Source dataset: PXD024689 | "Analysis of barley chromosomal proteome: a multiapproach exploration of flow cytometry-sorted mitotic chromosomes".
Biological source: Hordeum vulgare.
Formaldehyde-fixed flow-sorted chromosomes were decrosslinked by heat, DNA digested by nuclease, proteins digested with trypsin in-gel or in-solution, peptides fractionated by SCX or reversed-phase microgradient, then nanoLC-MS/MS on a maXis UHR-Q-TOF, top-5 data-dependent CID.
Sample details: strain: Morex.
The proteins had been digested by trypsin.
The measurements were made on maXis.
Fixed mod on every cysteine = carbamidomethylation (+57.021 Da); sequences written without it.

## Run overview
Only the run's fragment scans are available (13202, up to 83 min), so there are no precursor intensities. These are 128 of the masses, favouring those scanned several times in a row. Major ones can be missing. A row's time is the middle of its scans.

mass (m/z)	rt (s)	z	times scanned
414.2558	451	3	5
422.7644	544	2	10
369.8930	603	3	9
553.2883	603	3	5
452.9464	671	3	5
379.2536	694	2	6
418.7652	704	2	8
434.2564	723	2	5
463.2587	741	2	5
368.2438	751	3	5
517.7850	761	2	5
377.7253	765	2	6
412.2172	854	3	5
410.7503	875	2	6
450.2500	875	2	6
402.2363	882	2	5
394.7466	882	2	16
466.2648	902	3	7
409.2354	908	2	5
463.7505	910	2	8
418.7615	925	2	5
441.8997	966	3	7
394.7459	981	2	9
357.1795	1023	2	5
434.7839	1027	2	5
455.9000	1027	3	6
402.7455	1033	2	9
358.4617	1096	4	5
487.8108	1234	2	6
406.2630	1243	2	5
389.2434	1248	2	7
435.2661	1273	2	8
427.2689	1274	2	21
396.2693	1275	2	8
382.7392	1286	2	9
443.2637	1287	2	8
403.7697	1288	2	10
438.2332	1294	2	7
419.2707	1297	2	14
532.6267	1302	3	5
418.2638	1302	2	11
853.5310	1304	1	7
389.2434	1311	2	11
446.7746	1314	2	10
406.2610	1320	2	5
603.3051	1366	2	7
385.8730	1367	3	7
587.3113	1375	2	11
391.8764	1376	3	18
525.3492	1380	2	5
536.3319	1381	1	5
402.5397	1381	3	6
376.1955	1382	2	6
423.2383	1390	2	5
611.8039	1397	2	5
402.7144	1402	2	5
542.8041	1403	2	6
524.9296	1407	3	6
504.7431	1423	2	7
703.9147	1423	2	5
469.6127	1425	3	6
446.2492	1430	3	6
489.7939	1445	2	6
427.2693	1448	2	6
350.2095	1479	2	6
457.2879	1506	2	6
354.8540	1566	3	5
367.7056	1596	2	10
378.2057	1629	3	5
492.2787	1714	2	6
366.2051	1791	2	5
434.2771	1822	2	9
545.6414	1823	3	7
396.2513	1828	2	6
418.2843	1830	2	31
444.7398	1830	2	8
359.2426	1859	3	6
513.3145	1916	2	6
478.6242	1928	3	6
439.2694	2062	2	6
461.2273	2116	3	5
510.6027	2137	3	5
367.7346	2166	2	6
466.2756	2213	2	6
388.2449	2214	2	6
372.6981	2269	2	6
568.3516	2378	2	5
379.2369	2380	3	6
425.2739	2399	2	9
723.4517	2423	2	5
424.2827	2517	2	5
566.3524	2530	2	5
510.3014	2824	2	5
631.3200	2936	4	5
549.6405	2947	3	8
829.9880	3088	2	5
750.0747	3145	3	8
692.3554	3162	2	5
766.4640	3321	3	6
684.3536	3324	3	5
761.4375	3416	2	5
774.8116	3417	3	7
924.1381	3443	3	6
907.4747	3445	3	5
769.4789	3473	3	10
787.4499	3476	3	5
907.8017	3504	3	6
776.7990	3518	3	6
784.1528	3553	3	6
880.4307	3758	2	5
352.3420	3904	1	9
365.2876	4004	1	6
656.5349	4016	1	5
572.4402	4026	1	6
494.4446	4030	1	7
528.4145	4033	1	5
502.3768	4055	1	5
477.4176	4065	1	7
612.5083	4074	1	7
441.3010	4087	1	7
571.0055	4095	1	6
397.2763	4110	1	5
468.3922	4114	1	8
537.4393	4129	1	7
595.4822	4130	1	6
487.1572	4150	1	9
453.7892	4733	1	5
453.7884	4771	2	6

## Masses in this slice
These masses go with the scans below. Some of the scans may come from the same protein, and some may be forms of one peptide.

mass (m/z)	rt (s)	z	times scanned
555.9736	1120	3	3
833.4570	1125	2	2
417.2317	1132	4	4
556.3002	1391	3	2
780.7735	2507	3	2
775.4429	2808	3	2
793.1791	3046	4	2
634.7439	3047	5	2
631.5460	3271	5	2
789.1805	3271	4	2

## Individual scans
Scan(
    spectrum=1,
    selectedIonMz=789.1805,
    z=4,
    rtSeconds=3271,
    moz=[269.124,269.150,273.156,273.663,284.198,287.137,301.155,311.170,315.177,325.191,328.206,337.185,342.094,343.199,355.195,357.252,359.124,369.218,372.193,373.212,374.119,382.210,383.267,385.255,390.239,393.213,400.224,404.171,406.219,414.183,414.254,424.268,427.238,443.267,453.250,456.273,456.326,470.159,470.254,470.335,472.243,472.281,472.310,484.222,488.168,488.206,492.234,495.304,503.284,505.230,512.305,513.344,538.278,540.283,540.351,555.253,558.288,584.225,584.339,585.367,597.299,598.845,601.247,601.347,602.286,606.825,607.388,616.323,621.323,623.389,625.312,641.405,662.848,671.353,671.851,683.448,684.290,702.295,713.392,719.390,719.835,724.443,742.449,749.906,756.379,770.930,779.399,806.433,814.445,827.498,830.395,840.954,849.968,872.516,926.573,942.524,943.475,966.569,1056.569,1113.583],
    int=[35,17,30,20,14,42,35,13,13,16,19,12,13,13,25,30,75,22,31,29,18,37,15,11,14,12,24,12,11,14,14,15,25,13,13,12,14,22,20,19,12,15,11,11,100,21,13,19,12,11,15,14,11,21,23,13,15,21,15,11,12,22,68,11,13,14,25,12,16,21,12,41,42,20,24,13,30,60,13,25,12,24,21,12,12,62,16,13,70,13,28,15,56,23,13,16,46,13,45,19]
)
Matched peaks:
- 284.198: int LLG
- 287.137: int GGAT
- 301.155: int SGGV
- 325.191: int PNI
- 342.094: b3-NH3
- 343.199: int GATI
- 357.252: y3
- 359.124: b3
- 373.212: int TIAS
- 470.159: b4-H2O
- 470.335: y4
- 472.243: b8++
- 472.281: int ELTK
- 488.168: b4
- 584.225: b5-NH3
- 598.845: y10++
- 601.247: b5
- 607.388: y5
- 621.323: b12++
- 662.848: b13-H2O++
- 671.851: b13++
- 684.290: b6-H2O
- 702.295: b6
- 719.390: b14-H2O++
- 770.930: y14++
- 814.445: y15++
- 830.395: b7
- 840.954: y16-H2O++
- 849.968: y16++
- 872.516: y7
- 943.475: b8
- 1056.569: b9
- 1113.583: b10
Match: NDEELTKLLGGATIASGGVMPNIHQHLLPK (99%)

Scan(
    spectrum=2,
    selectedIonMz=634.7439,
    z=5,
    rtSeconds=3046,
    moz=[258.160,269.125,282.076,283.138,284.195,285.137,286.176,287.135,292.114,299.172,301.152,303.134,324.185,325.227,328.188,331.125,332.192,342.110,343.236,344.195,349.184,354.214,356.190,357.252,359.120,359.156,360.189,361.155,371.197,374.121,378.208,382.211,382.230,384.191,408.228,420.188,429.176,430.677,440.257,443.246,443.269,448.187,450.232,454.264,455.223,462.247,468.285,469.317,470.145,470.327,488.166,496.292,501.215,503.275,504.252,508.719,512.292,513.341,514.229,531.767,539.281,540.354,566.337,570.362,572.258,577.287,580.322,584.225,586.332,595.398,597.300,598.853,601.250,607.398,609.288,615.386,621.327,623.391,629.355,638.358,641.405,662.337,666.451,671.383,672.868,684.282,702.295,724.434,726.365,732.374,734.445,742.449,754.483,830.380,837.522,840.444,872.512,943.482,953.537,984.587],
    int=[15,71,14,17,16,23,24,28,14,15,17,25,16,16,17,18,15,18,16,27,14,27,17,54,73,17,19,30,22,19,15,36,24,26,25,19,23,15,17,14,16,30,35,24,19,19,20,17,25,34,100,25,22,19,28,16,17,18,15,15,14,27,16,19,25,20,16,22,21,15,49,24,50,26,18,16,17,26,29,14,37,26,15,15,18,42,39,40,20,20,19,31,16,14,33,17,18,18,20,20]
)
Against scan 1, this peptide measures about 15.99 Da heavier. Recurring here: scan 1's b7, b8, b12++, y3, y4, y5, y7 and y10++.
Matched peaks:
- 286.176: int ATI
- 287.135: int GGAT
- 299.172: int LGGA
- 301.152: int SGGV
- 325.227: int LTK-H2O
- 331.125: a3
- 343.236: int LTK
- 357.252: y3
- 359.120: b3
- 361.155: int GGVM[Oxidation]
- 374.121: int DEE
- 462.247: int PNIH
- 470.145: b4-H2O
- 470.327: y4
- 488.166: b4
- 577.287: b11-NH3++
- 584.225: b5-NH3
- 598.853: y10++
- 601.250: b5
- 607.398: y5
- 621.327: b12++
- 684.282: b6-H2O
- 702.295: b6
- 830.380: b7
- 872.512: y7
- 943.482: b8
Match: NDEELTKLLGGATIASGGVM[Oxidation]PNIHQHLLPK (90%)

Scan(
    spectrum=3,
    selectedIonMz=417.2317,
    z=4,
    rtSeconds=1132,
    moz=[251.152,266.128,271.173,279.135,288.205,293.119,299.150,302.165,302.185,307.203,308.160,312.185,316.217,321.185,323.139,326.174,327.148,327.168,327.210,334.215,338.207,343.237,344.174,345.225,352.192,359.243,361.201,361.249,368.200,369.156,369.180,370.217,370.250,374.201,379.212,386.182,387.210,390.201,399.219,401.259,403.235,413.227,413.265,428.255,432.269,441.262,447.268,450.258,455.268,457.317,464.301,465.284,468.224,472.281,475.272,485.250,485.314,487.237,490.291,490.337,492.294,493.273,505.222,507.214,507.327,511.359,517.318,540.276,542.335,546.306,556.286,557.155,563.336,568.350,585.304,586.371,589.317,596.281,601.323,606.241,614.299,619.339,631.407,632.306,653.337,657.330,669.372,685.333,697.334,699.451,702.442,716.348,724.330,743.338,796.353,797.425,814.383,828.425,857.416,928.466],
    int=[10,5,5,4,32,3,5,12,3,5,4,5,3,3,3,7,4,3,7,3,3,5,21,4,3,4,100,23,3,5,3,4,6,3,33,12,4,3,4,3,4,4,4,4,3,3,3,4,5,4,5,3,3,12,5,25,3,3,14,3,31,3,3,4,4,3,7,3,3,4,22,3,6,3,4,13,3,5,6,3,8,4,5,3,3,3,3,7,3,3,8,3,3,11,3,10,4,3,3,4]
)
Matched peaks:
- 251.152: b2
- 343.237: y3-H2O
- 361.201: b3-H2O
- 361.249: y3
- 379.212: b3
- 386.182: int RND
- 441.262: int AVRN
- 464.301: a4
- 472.281: y4-H2O
- 475.272: b4-NH3
- 485.250: int VRND
- 490.291: y4
- 492.294: b4
- 546.306: b5-NH3
- 563.336: b5
- 601.323: y5-H2O
- 619.339: y5
- 653.337: b11++
- 716.348: y6-H2O
Match: HIQLAVRNDEELTK (99%)

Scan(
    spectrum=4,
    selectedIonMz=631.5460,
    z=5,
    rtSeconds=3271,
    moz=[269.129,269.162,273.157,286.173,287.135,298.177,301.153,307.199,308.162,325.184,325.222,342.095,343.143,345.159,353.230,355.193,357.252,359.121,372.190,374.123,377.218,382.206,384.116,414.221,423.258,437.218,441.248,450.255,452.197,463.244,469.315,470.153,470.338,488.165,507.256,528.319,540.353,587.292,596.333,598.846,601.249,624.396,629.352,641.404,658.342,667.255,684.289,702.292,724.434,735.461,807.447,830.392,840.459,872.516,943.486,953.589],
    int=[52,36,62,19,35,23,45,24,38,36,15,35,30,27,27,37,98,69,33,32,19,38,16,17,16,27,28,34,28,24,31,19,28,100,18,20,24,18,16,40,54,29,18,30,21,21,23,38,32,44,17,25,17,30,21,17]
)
Same neutral mass as scan 1, at another charge and at about the same time. Shared peaks include scan 1's b5, b6, b7, b8, y3, y4, y7 and y10++.
Matched peaks:
- 287.135: int GGAT
- 301.153: int SGGV
- 342.095: b3-NH3
- 343.143: int MPN
- 345.159: int GGVM
- 357.252: y3
- 359.121: b3
- 374.123: int DEE
- 463.244: b8-H2O++
- 470.153: b4-H2O
- 470.338: y4
- 488.165: b4
- 598.846: y10++
- 601.249: b5
- 684.289: b6-H2O
- 702.292: b6
- 735.461: y6
- 830.392: b7
- 872.516: y7
- 943.486: b8
Match: NDEELTKLLGGATIASGGVMPNIHQHLLPK (90%)

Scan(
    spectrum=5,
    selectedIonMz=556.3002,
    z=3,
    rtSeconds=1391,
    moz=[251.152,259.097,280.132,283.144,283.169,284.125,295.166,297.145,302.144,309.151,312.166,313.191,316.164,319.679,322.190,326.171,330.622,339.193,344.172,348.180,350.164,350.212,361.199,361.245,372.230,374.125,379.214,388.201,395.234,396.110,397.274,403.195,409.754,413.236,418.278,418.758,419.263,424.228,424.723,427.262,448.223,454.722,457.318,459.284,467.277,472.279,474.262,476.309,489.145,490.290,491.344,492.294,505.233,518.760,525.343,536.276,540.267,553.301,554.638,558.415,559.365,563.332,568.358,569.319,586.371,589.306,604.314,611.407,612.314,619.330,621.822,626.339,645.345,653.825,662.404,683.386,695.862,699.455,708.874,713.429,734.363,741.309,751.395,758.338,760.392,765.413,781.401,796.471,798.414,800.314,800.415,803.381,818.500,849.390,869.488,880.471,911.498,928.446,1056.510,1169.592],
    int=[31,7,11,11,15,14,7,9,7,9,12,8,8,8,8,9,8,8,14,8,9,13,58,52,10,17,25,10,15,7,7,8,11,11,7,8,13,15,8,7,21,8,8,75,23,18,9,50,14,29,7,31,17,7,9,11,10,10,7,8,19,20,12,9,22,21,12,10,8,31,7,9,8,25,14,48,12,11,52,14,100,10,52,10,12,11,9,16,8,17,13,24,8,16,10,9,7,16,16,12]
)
Relative to scan 3, the neutral mass is about 0.98 Da heavier. Shared peaks include scan 3's b2, b3, b4, b5, y3, y4 and y5. Shifted by that mass, divided by the ion's charge: that scan's b11++ to 653.825.
Matched peaks:
- 251.152: b2
- 313.191: int QLA
- 361.199: b3-H2O
- 361.245: y3
- 379.214: b3
- 409.754: b7++
- 472.279: y4-H2O
- 489.145: int N[Deamidated]DEE
- 490.290: y4
- 492.294: b4
- 563.332: b5
- 589.306: b10++
- 619.330: y5
- 653.825: b11++
- 662.404: b6
- 708.874: y12++
- 734.363: y6
- 765.413: y13++
- 818.500: b7
- 849.390: y7
Match: HIQLAVRN[Deamidated]DEELTK (98%)

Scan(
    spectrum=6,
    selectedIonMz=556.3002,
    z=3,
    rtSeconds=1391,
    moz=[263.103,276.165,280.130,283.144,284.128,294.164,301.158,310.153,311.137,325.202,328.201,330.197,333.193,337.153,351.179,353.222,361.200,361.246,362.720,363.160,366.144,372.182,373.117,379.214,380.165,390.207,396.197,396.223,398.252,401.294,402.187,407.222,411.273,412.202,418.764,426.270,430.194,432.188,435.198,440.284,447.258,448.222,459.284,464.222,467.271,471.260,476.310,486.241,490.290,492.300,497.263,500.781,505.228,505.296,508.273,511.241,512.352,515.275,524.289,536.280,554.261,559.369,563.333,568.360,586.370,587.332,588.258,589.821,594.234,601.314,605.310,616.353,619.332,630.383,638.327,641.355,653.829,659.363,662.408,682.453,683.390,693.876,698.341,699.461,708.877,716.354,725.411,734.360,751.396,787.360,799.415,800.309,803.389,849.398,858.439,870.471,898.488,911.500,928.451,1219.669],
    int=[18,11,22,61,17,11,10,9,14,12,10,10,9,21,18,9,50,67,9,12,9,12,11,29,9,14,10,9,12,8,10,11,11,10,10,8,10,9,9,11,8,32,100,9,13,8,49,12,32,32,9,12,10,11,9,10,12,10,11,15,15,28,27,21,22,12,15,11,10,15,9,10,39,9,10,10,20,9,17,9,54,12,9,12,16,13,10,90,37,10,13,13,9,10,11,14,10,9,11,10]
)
Same precursor as scan 5 and at about the same time. Recurring here: that scan's b6, b11++, y3, y4, y5, y6, y7 and y12++.
Matched peaks:
- 301.158: y5-H2O++
- 361.200: b3-H2O
- 361.246: y3
- 372.182: int EEL
- 379.214: b3
- 467.271: b8++
- 490.290: y4
- 492.300: b4
- 563.333: b5
- 601.314: y5-H2O
- 619.332: y5
- 653.829: b11++
- 662.408: b6
- 708.877: y12++
- 716.354: y6-H2O
- 734.360: y6
- 849.398: y7
Match: HIQLAVRN[Deamidated]DEELTK (99%)

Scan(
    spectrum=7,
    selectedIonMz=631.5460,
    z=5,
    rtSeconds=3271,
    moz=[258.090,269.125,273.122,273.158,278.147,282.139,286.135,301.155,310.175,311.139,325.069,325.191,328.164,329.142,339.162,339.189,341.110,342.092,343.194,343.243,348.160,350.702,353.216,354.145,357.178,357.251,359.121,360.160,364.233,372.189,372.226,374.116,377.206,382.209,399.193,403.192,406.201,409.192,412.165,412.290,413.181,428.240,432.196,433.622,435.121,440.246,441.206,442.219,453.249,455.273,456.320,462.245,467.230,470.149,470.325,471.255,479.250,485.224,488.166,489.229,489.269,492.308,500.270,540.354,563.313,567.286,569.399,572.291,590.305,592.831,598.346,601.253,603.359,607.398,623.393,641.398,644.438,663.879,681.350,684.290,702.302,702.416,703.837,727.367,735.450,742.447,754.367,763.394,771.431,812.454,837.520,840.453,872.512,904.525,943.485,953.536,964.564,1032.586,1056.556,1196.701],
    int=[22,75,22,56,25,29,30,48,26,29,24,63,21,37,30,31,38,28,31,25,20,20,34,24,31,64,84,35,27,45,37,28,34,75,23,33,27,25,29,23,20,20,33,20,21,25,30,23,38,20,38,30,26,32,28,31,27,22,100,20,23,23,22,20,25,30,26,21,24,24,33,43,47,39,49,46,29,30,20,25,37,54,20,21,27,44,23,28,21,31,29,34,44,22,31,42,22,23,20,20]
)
Same precursor as scan 4 and at about the same time. Recurring here: that scan's b3, b4, b5, b6, b8, y3, y6 and y7.
Matched peaks:
- 273.122: int ASGG
- 301.155: int SGGV
- 325.191: int PNI
- 341.110: b3-H2O
- 342.092: b3-NH3
- 357.251: y3
- 359.121: b3
- 364.233: int HLL
- 428.240: y7-NH3++
- 456.320: int LTKL
- 470.149: b4-H2O
- 470.325: y4
- 488.166: b4
- 590.305: int PNIHQ
- 601.253: b5
- 607.398: y5
- 684.290: b6-H2O
- 702.302: b6
- 727.367: int PNIHQH
- 735.450: y6
- 872.512: y7
- 943.485: b8
- 1056.556: b9
- 1196.701: y10
Match: NDEELTKLLGGATIASGGVMPNIHQHLLPK (90%)

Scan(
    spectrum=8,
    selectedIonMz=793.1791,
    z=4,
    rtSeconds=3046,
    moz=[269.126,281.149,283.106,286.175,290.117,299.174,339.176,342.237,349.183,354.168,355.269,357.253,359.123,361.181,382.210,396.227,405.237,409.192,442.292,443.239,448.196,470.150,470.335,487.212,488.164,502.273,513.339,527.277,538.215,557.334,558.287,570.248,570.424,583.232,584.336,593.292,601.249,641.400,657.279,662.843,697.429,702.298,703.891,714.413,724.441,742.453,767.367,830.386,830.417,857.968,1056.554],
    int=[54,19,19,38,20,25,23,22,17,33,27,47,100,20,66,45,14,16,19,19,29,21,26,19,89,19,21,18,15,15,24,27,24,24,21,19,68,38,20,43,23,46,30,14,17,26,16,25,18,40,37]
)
Same neutral mass as scan 2, in a different charge state and at about the same time. The peaks in common include scan 2's b3, b4, b5, b6, b7, y3 and y4.
Matched peaks:
- 286.175: int ATI
- 299.174: int LGGA
- 355.269: int KLL
- 357.253: y3
- 359.123: b3
- 470.150: b4-H2O
- 470.335: y4
- 488.164: b4
- 583.232: b5-H2O
- 601.249: b5
- 662.843: b13-H2O++
- 702.298: b6
- 830.386: b7
- 857.968: y16++
- 1056.554: b9
Match: NDEELTKLLGGATIASGGVM[Oxidation]PNIHQHLLPK (90%)

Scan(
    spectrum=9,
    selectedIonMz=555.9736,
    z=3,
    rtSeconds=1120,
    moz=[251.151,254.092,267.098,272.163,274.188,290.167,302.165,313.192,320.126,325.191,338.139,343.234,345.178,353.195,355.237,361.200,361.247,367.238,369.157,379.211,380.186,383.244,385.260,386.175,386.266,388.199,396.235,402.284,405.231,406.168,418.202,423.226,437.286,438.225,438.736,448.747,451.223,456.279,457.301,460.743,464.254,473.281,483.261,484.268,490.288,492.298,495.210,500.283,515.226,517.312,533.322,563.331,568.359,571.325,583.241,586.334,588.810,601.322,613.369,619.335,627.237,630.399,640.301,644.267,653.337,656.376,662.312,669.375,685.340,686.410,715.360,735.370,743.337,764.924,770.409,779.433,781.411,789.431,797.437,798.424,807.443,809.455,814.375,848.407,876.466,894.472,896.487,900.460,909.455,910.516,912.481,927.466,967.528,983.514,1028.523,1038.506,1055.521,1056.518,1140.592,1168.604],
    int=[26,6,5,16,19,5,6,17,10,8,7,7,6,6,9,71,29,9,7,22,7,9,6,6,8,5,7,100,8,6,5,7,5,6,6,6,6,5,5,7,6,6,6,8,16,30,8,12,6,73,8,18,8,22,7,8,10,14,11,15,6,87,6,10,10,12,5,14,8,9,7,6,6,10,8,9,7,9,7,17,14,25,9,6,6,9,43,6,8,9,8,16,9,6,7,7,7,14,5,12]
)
The same neutral mass as scan 3, in a different charge state and at about the same time. The peaks in common include that scan's b2, b3, b4, b5, b11++, y3, y4 and y5.
Matched peaks:
- 251.151: b2
- 343.234: y3-H2O
- 355.237: int IQL
- 361.200: b3-H2O
- 361.247: y3
- 379.211: b3
- 490.288: y4
- 492.298: b4
- 515.226: int RNDE
- 563.331: b5
- 588.810: b10++
- 601.322: y5-H2O
- 619.335: y5
- 653.337: b11++
- 764.924: y13++
- 848.407: y7
Match: HIQLAVRNDEELTK (99%)

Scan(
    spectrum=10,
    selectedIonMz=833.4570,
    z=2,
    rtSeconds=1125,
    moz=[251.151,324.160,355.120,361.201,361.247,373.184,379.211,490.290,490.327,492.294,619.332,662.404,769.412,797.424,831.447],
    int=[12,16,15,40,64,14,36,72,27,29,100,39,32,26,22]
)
The same neutral mass as scan 9, at another charge and at about the same time. Recurring here: that scan's b2, b3, b4, y3, y4 and y5.
Matched peaks:
- 251.151: b2
- 361.201: b3-H2O
- 361.247: y3
- 379.211: b3
- 490.290: y4
- 492.294: b4
- 619.332: y5
- 662.404: b6
Match: HIQLAVRNDEELTK (99%)

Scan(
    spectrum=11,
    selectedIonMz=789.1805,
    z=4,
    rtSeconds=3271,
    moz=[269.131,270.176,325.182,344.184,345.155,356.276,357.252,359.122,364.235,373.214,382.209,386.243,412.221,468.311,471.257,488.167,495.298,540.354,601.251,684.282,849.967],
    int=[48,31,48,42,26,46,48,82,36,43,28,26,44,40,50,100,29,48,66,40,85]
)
The same precursor as scan 1 and at about the same time. Recurring here: scan 1's b3, b4, b5, y3 and y16++.
Matched peaks:
- 344.184: int ELT
- 357.252: y3
- 359.122: b3
- 364.235: int HLL
- 373.214: int TIAS
- 488.167: b4
- 601.251: b5
- 849.967: y16++
Match: NDEELTKLLGGATIASGGVMPNIHQHLLPK (60%)

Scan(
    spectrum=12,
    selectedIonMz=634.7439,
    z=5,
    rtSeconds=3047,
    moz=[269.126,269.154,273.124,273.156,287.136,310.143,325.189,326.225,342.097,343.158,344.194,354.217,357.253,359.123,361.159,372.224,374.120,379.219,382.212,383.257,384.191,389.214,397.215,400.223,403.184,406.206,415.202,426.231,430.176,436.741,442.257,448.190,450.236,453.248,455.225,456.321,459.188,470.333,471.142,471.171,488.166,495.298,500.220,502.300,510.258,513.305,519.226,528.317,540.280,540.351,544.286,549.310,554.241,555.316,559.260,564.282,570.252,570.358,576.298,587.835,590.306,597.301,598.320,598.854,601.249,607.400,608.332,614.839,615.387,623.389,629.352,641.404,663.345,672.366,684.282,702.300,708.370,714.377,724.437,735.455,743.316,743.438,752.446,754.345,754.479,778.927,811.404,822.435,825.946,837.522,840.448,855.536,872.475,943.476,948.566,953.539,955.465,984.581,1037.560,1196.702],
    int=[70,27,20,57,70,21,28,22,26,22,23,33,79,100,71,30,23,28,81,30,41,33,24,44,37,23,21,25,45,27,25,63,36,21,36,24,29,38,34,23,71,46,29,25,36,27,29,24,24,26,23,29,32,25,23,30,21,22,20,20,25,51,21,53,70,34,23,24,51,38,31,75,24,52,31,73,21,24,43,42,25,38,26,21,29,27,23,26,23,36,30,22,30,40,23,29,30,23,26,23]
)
The same precursor as scan 2 and at about the same time. Shared peaks include scan 2's b4, b5, b6, b8, y3, y4, y5 and y10++.
Matched peaks:
- 287.136: int GGAT
- 325.189: int PNI
- 342.097: b3-NH3
- 357.253: y3
- 359.123: b3
- 361.159: int GGVM[Oxidation]
- 374.120: int DEE
- 403.184: int HQH
- 456.321: int LTKL
- 470.333: y4
- 471.142: b4-NH3
- 488.166: b4
- 590.306: int PNIHQ
- 598.854: y10++
- 601.249: b5
- 607.400: y5
- 663.345: b13-NH3++
- 672.366: y11++
- 684.282: b6-H2O
- 702.300: b6
- 735.455: y6
- 778.927: y14++
- 822.435: y15++
- 943.476: b8
- 1196.702: y10
Match: NDEELTKLLGGATIASGGVM[Oxidation]PNIHQHLLPK (90%)

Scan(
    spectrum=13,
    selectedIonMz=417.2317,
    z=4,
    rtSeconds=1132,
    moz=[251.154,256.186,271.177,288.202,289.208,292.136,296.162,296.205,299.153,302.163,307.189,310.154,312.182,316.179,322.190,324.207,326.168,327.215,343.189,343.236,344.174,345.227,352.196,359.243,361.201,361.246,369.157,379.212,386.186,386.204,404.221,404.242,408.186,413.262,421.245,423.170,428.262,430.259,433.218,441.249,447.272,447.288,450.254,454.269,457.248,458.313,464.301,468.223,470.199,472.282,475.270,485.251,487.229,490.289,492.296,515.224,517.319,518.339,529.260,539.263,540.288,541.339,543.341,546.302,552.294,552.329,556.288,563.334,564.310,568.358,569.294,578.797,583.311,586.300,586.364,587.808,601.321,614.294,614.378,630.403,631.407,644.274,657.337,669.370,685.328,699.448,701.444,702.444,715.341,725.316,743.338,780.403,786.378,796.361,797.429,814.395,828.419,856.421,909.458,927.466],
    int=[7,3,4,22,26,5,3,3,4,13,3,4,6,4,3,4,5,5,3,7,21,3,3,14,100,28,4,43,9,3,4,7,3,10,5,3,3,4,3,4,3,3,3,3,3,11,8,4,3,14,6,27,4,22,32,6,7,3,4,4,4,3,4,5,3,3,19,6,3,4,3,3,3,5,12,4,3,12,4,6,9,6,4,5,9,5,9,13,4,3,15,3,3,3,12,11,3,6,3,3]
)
Same precursor as scan 3 and at about the same time. Recurring here: that scan's b2, b3, b4, b5, y3 and y4.
Matched peaks:
- 251.154: b2
- 327.215: int AVR
- 343.236: y3-H2O
- 361.201: b3-H2O
- 361.246: y3
- 379.212: b3
- 464.301: a4
- 472.282: y4-H2O
- 475.270: b4-NH3
- 485.251: int VRND
- 490.289: y4
- 492.296: b4
- 515.224: int RNDE
- 546.302: b5-NH3
- 552.294: y9++
- 563.334: b5
- 578.797: y10-H2O++
- 587.808: y10++
- 601.321: y5-H2O
Match: HIQLAVRNDEELTK (90%)

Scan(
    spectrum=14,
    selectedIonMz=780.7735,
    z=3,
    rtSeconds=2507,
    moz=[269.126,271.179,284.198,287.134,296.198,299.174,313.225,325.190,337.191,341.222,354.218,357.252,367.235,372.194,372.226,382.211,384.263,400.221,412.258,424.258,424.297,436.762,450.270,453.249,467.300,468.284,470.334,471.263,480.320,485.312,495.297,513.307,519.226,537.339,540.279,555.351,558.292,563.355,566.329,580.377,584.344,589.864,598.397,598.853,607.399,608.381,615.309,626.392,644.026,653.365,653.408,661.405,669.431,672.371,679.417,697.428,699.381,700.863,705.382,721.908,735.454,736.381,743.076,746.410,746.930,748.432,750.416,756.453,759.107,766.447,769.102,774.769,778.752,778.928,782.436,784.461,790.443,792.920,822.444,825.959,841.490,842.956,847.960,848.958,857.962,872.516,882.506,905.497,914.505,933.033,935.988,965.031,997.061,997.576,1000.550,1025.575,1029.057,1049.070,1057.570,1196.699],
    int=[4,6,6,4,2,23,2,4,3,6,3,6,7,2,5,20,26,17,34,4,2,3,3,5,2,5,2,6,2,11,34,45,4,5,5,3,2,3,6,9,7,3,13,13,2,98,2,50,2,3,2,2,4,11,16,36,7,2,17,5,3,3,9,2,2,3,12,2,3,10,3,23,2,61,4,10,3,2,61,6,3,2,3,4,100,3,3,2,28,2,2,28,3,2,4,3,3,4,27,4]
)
Relative to scan 2, the neutral mass is about 829.38 Da lighter. Shared peaks include that scan's y3, y4, y5, y7 and y10++.
Matched peaks:
- 284.198: b3
- 299.174: int LGGA
- 313.225: a4
- 325.190: int PNI
- 341.222: b4
- 357.252: y3
- 384.263: a5
- 412.258: b5
- 436.762: y7++
- 470.334: y4
- 485.312: a6
- 495.297: b6-H2O
- 513.307: b6
- 598.397: a7
- 598.853: y10++
- 607.399: y5
- 608.381: b7-H2O
- 626.392: b7
- 669.431: a8
- 672.371: y11++
- 679.417: b8-H2O
- 697.428: b8
- 705.382: y21+++
- 721.908: y12++
- 735.454: y6
- 743.076: y22+++
- 746.930: y14-CH4SO++
- 750.416: y13++
- 766.447: b9-H2O
- 774.769: p-H2O+++
- 778.928: y14++
- 784.461: b9
- 790.443: y15-CH4SO++
- 822.444: y15++
- 825.959: y16-CH4SO++
- 841.490: b10
- 848.958: y16-H2O++
- 857.962: y16++
- 872.516: y7
- 882.506: y17-CH4SO++
- 905.497: y17-H2O++
- 914.505: y17++
- 933.033: y18-CH4SO++
- 935.988: b19++
- 965.031: y18++
- 997.061: y20-CH4SO++
- 997.576: b12
- 1000.550: y19++
- 1025.575: y21-CH4SO++
- 1029.057: y20++
- 1049.070: b21++
- 1057.570: y21++
- 1196.699: y10
Match: LLGGATIASGGVM[Oxidation]PNIHQHLLPK (99%)

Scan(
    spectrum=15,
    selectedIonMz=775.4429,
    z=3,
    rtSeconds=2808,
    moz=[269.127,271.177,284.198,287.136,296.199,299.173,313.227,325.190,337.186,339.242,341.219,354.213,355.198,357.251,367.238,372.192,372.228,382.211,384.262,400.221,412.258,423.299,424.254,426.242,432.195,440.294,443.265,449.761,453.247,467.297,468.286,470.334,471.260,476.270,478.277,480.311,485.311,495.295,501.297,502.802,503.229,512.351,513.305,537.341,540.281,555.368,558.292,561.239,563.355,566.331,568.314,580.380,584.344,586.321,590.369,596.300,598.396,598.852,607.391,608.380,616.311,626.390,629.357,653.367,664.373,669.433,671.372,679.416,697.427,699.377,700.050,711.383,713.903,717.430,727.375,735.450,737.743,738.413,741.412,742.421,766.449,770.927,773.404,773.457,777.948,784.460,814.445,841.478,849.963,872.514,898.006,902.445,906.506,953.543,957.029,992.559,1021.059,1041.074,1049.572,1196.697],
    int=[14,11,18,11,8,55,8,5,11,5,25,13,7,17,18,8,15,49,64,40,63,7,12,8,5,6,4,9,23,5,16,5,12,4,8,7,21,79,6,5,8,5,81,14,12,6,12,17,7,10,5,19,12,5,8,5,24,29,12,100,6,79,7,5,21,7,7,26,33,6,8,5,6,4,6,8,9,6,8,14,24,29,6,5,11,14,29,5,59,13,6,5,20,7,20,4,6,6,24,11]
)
Relative to scan 14, this peptide measures about 15.99 Da lighter. The peaks in common include scan 14's b10, y3, y4, y5, y6, y7, y10 and y10++. Moved by the same mass, divided by the ion's charge: that scan's b21++ to 1041.074, y11++ to 664.373, y12++ to 713.903, y13++ to 742.421, y14++ to 770.927.
Matched peaks:
- 284.198: b3
- 287.136: int GGAT
- 299.173: int LGGA
- 313.227: a4
- 325.190: int PNI
- 339.242: y3-H2O
- 341.219: b4
- 357.251: y3
- 384.262: a5
- 412.258: b5
- 470.334: y4
- 485.311: a6
- 495.295: b6-H2O
- 513.305: b6
- 590.369: y5-NH3
- 598.396: a7
- 598.852: y10++
- 607.391: y5
- 608.380: b7-H2O
- 626.390: b7
- 664.373: y11++
- 669.433: a8
- 679.416: b8-H2O
- 697.427: b8
- 700.050: y21+++
- 713.903: y12++
- 735.450: y6
- 737.743: y22+++
- 742.421: y13++
- 766.449: b9-H2O
- 770.927: y14++
- 784.460: b9
- 814.445: y15++
- 841.478: b10
- 849.963: y16++
- 872.514: y7
- 906.506: y17++
- 957.029: y18++
- 1021.059: y20++
- 1041.074: b21++
- 1049.572: y21++
- 1196.697: y10
Match: LLGGATIASGGVMPNIHQHLLPK (99%)

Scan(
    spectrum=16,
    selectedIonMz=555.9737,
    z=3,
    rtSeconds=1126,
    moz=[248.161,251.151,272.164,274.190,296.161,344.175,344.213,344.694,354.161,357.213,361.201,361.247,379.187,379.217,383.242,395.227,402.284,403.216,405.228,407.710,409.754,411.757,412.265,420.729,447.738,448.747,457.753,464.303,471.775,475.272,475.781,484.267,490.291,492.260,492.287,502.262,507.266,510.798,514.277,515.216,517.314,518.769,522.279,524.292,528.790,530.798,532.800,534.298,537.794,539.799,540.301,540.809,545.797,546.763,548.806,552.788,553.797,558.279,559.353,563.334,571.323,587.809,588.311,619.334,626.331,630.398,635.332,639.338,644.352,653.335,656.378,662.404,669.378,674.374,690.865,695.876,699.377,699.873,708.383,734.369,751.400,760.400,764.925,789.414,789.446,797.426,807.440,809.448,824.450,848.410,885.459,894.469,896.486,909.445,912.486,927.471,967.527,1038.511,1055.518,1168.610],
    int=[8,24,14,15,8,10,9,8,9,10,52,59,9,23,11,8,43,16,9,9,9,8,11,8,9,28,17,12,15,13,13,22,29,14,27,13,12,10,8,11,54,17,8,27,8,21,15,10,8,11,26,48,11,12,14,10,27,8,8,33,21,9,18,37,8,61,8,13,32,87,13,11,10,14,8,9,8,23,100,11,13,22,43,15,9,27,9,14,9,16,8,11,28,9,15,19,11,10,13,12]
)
The same neutral mass as scan 10, in a different charge state and at about the same time. The peaks in common include scan 10's b2, b3, b6, y3, y4 and y5.
Matched peaks:
- 248.161: y2
- 251.151: b2
- 361.201: b3-H2O
- 361.247: y3
- 379.217: b3
- 409.754: b7++
- 475.272: b4-NH3
- 490.291: y4
- 524.292: b9++
- 563.334: b5
- 587.809: y10++
- 619.334: y5
- 644.352: y11++
- 653.335: b11++
- 662.404: b6
- 699.377: y12-H2O++
- 699.873: y12-NH3++
- 708.383: y12++
- 734.369: y6
- 751.400: b13-H2O++
- 760.400: b13++
- 764.925: y13++
- 848.410: y7
Match: HIQLAVRNDEELTK (99%)

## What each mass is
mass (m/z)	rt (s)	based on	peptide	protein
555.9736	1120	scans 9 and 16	HIQLAVRNDEELTK	Histone H2A (F2D4K3)
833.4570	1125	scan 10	HIQLAVRNDEELTK	Histone H2A (F2D4K3)
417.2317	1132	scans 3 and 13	HIQLAVRNDEELTK	Histone H2A (F2D4K3)
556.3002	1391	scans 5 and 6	HIQLAVRN[Deamidated]DEELTK	Histone H2A (F2D4K3)
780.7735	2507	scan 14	LLGGATIASGGVM[Oxidation]PNIHQHLLPK	Histone H2A (F2D4K3)
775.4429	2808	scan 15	LLGGATIASGGVMPNIHQHLLPK	Histone H2A (F2D4K3)
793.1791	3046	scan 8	NDEELTKLLGGATIASGGVM[Oxidation]PNIHQHLLPK	Histone H2A (F2D4K3)
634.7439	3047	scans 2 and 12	NDEELTKLLGGATIASGGVM[Oxidation]PNIHQHLLPK	Histone H2A (F2D4K3)
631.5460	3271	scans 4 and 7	NDEELTKLLGGATIASGGVMPNIHQHLLPK	Histone H2A (F2D4K3)
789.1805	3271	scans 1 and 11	NDEELTKLLGGATIASGGVMPNIHQHLLPK	Histone H2A (F2D4K3)

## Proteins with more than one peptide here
- Scans 1, 2, 3, 4, 5, 6, 7, 8, 9, 10, 12, 13, 14, 15 and 16: 3 peptides of Histone H2A (LOC123425799, F2D4K3). These scans cover residues 84-120 of its 135 residues. Scan 11 may belong here too.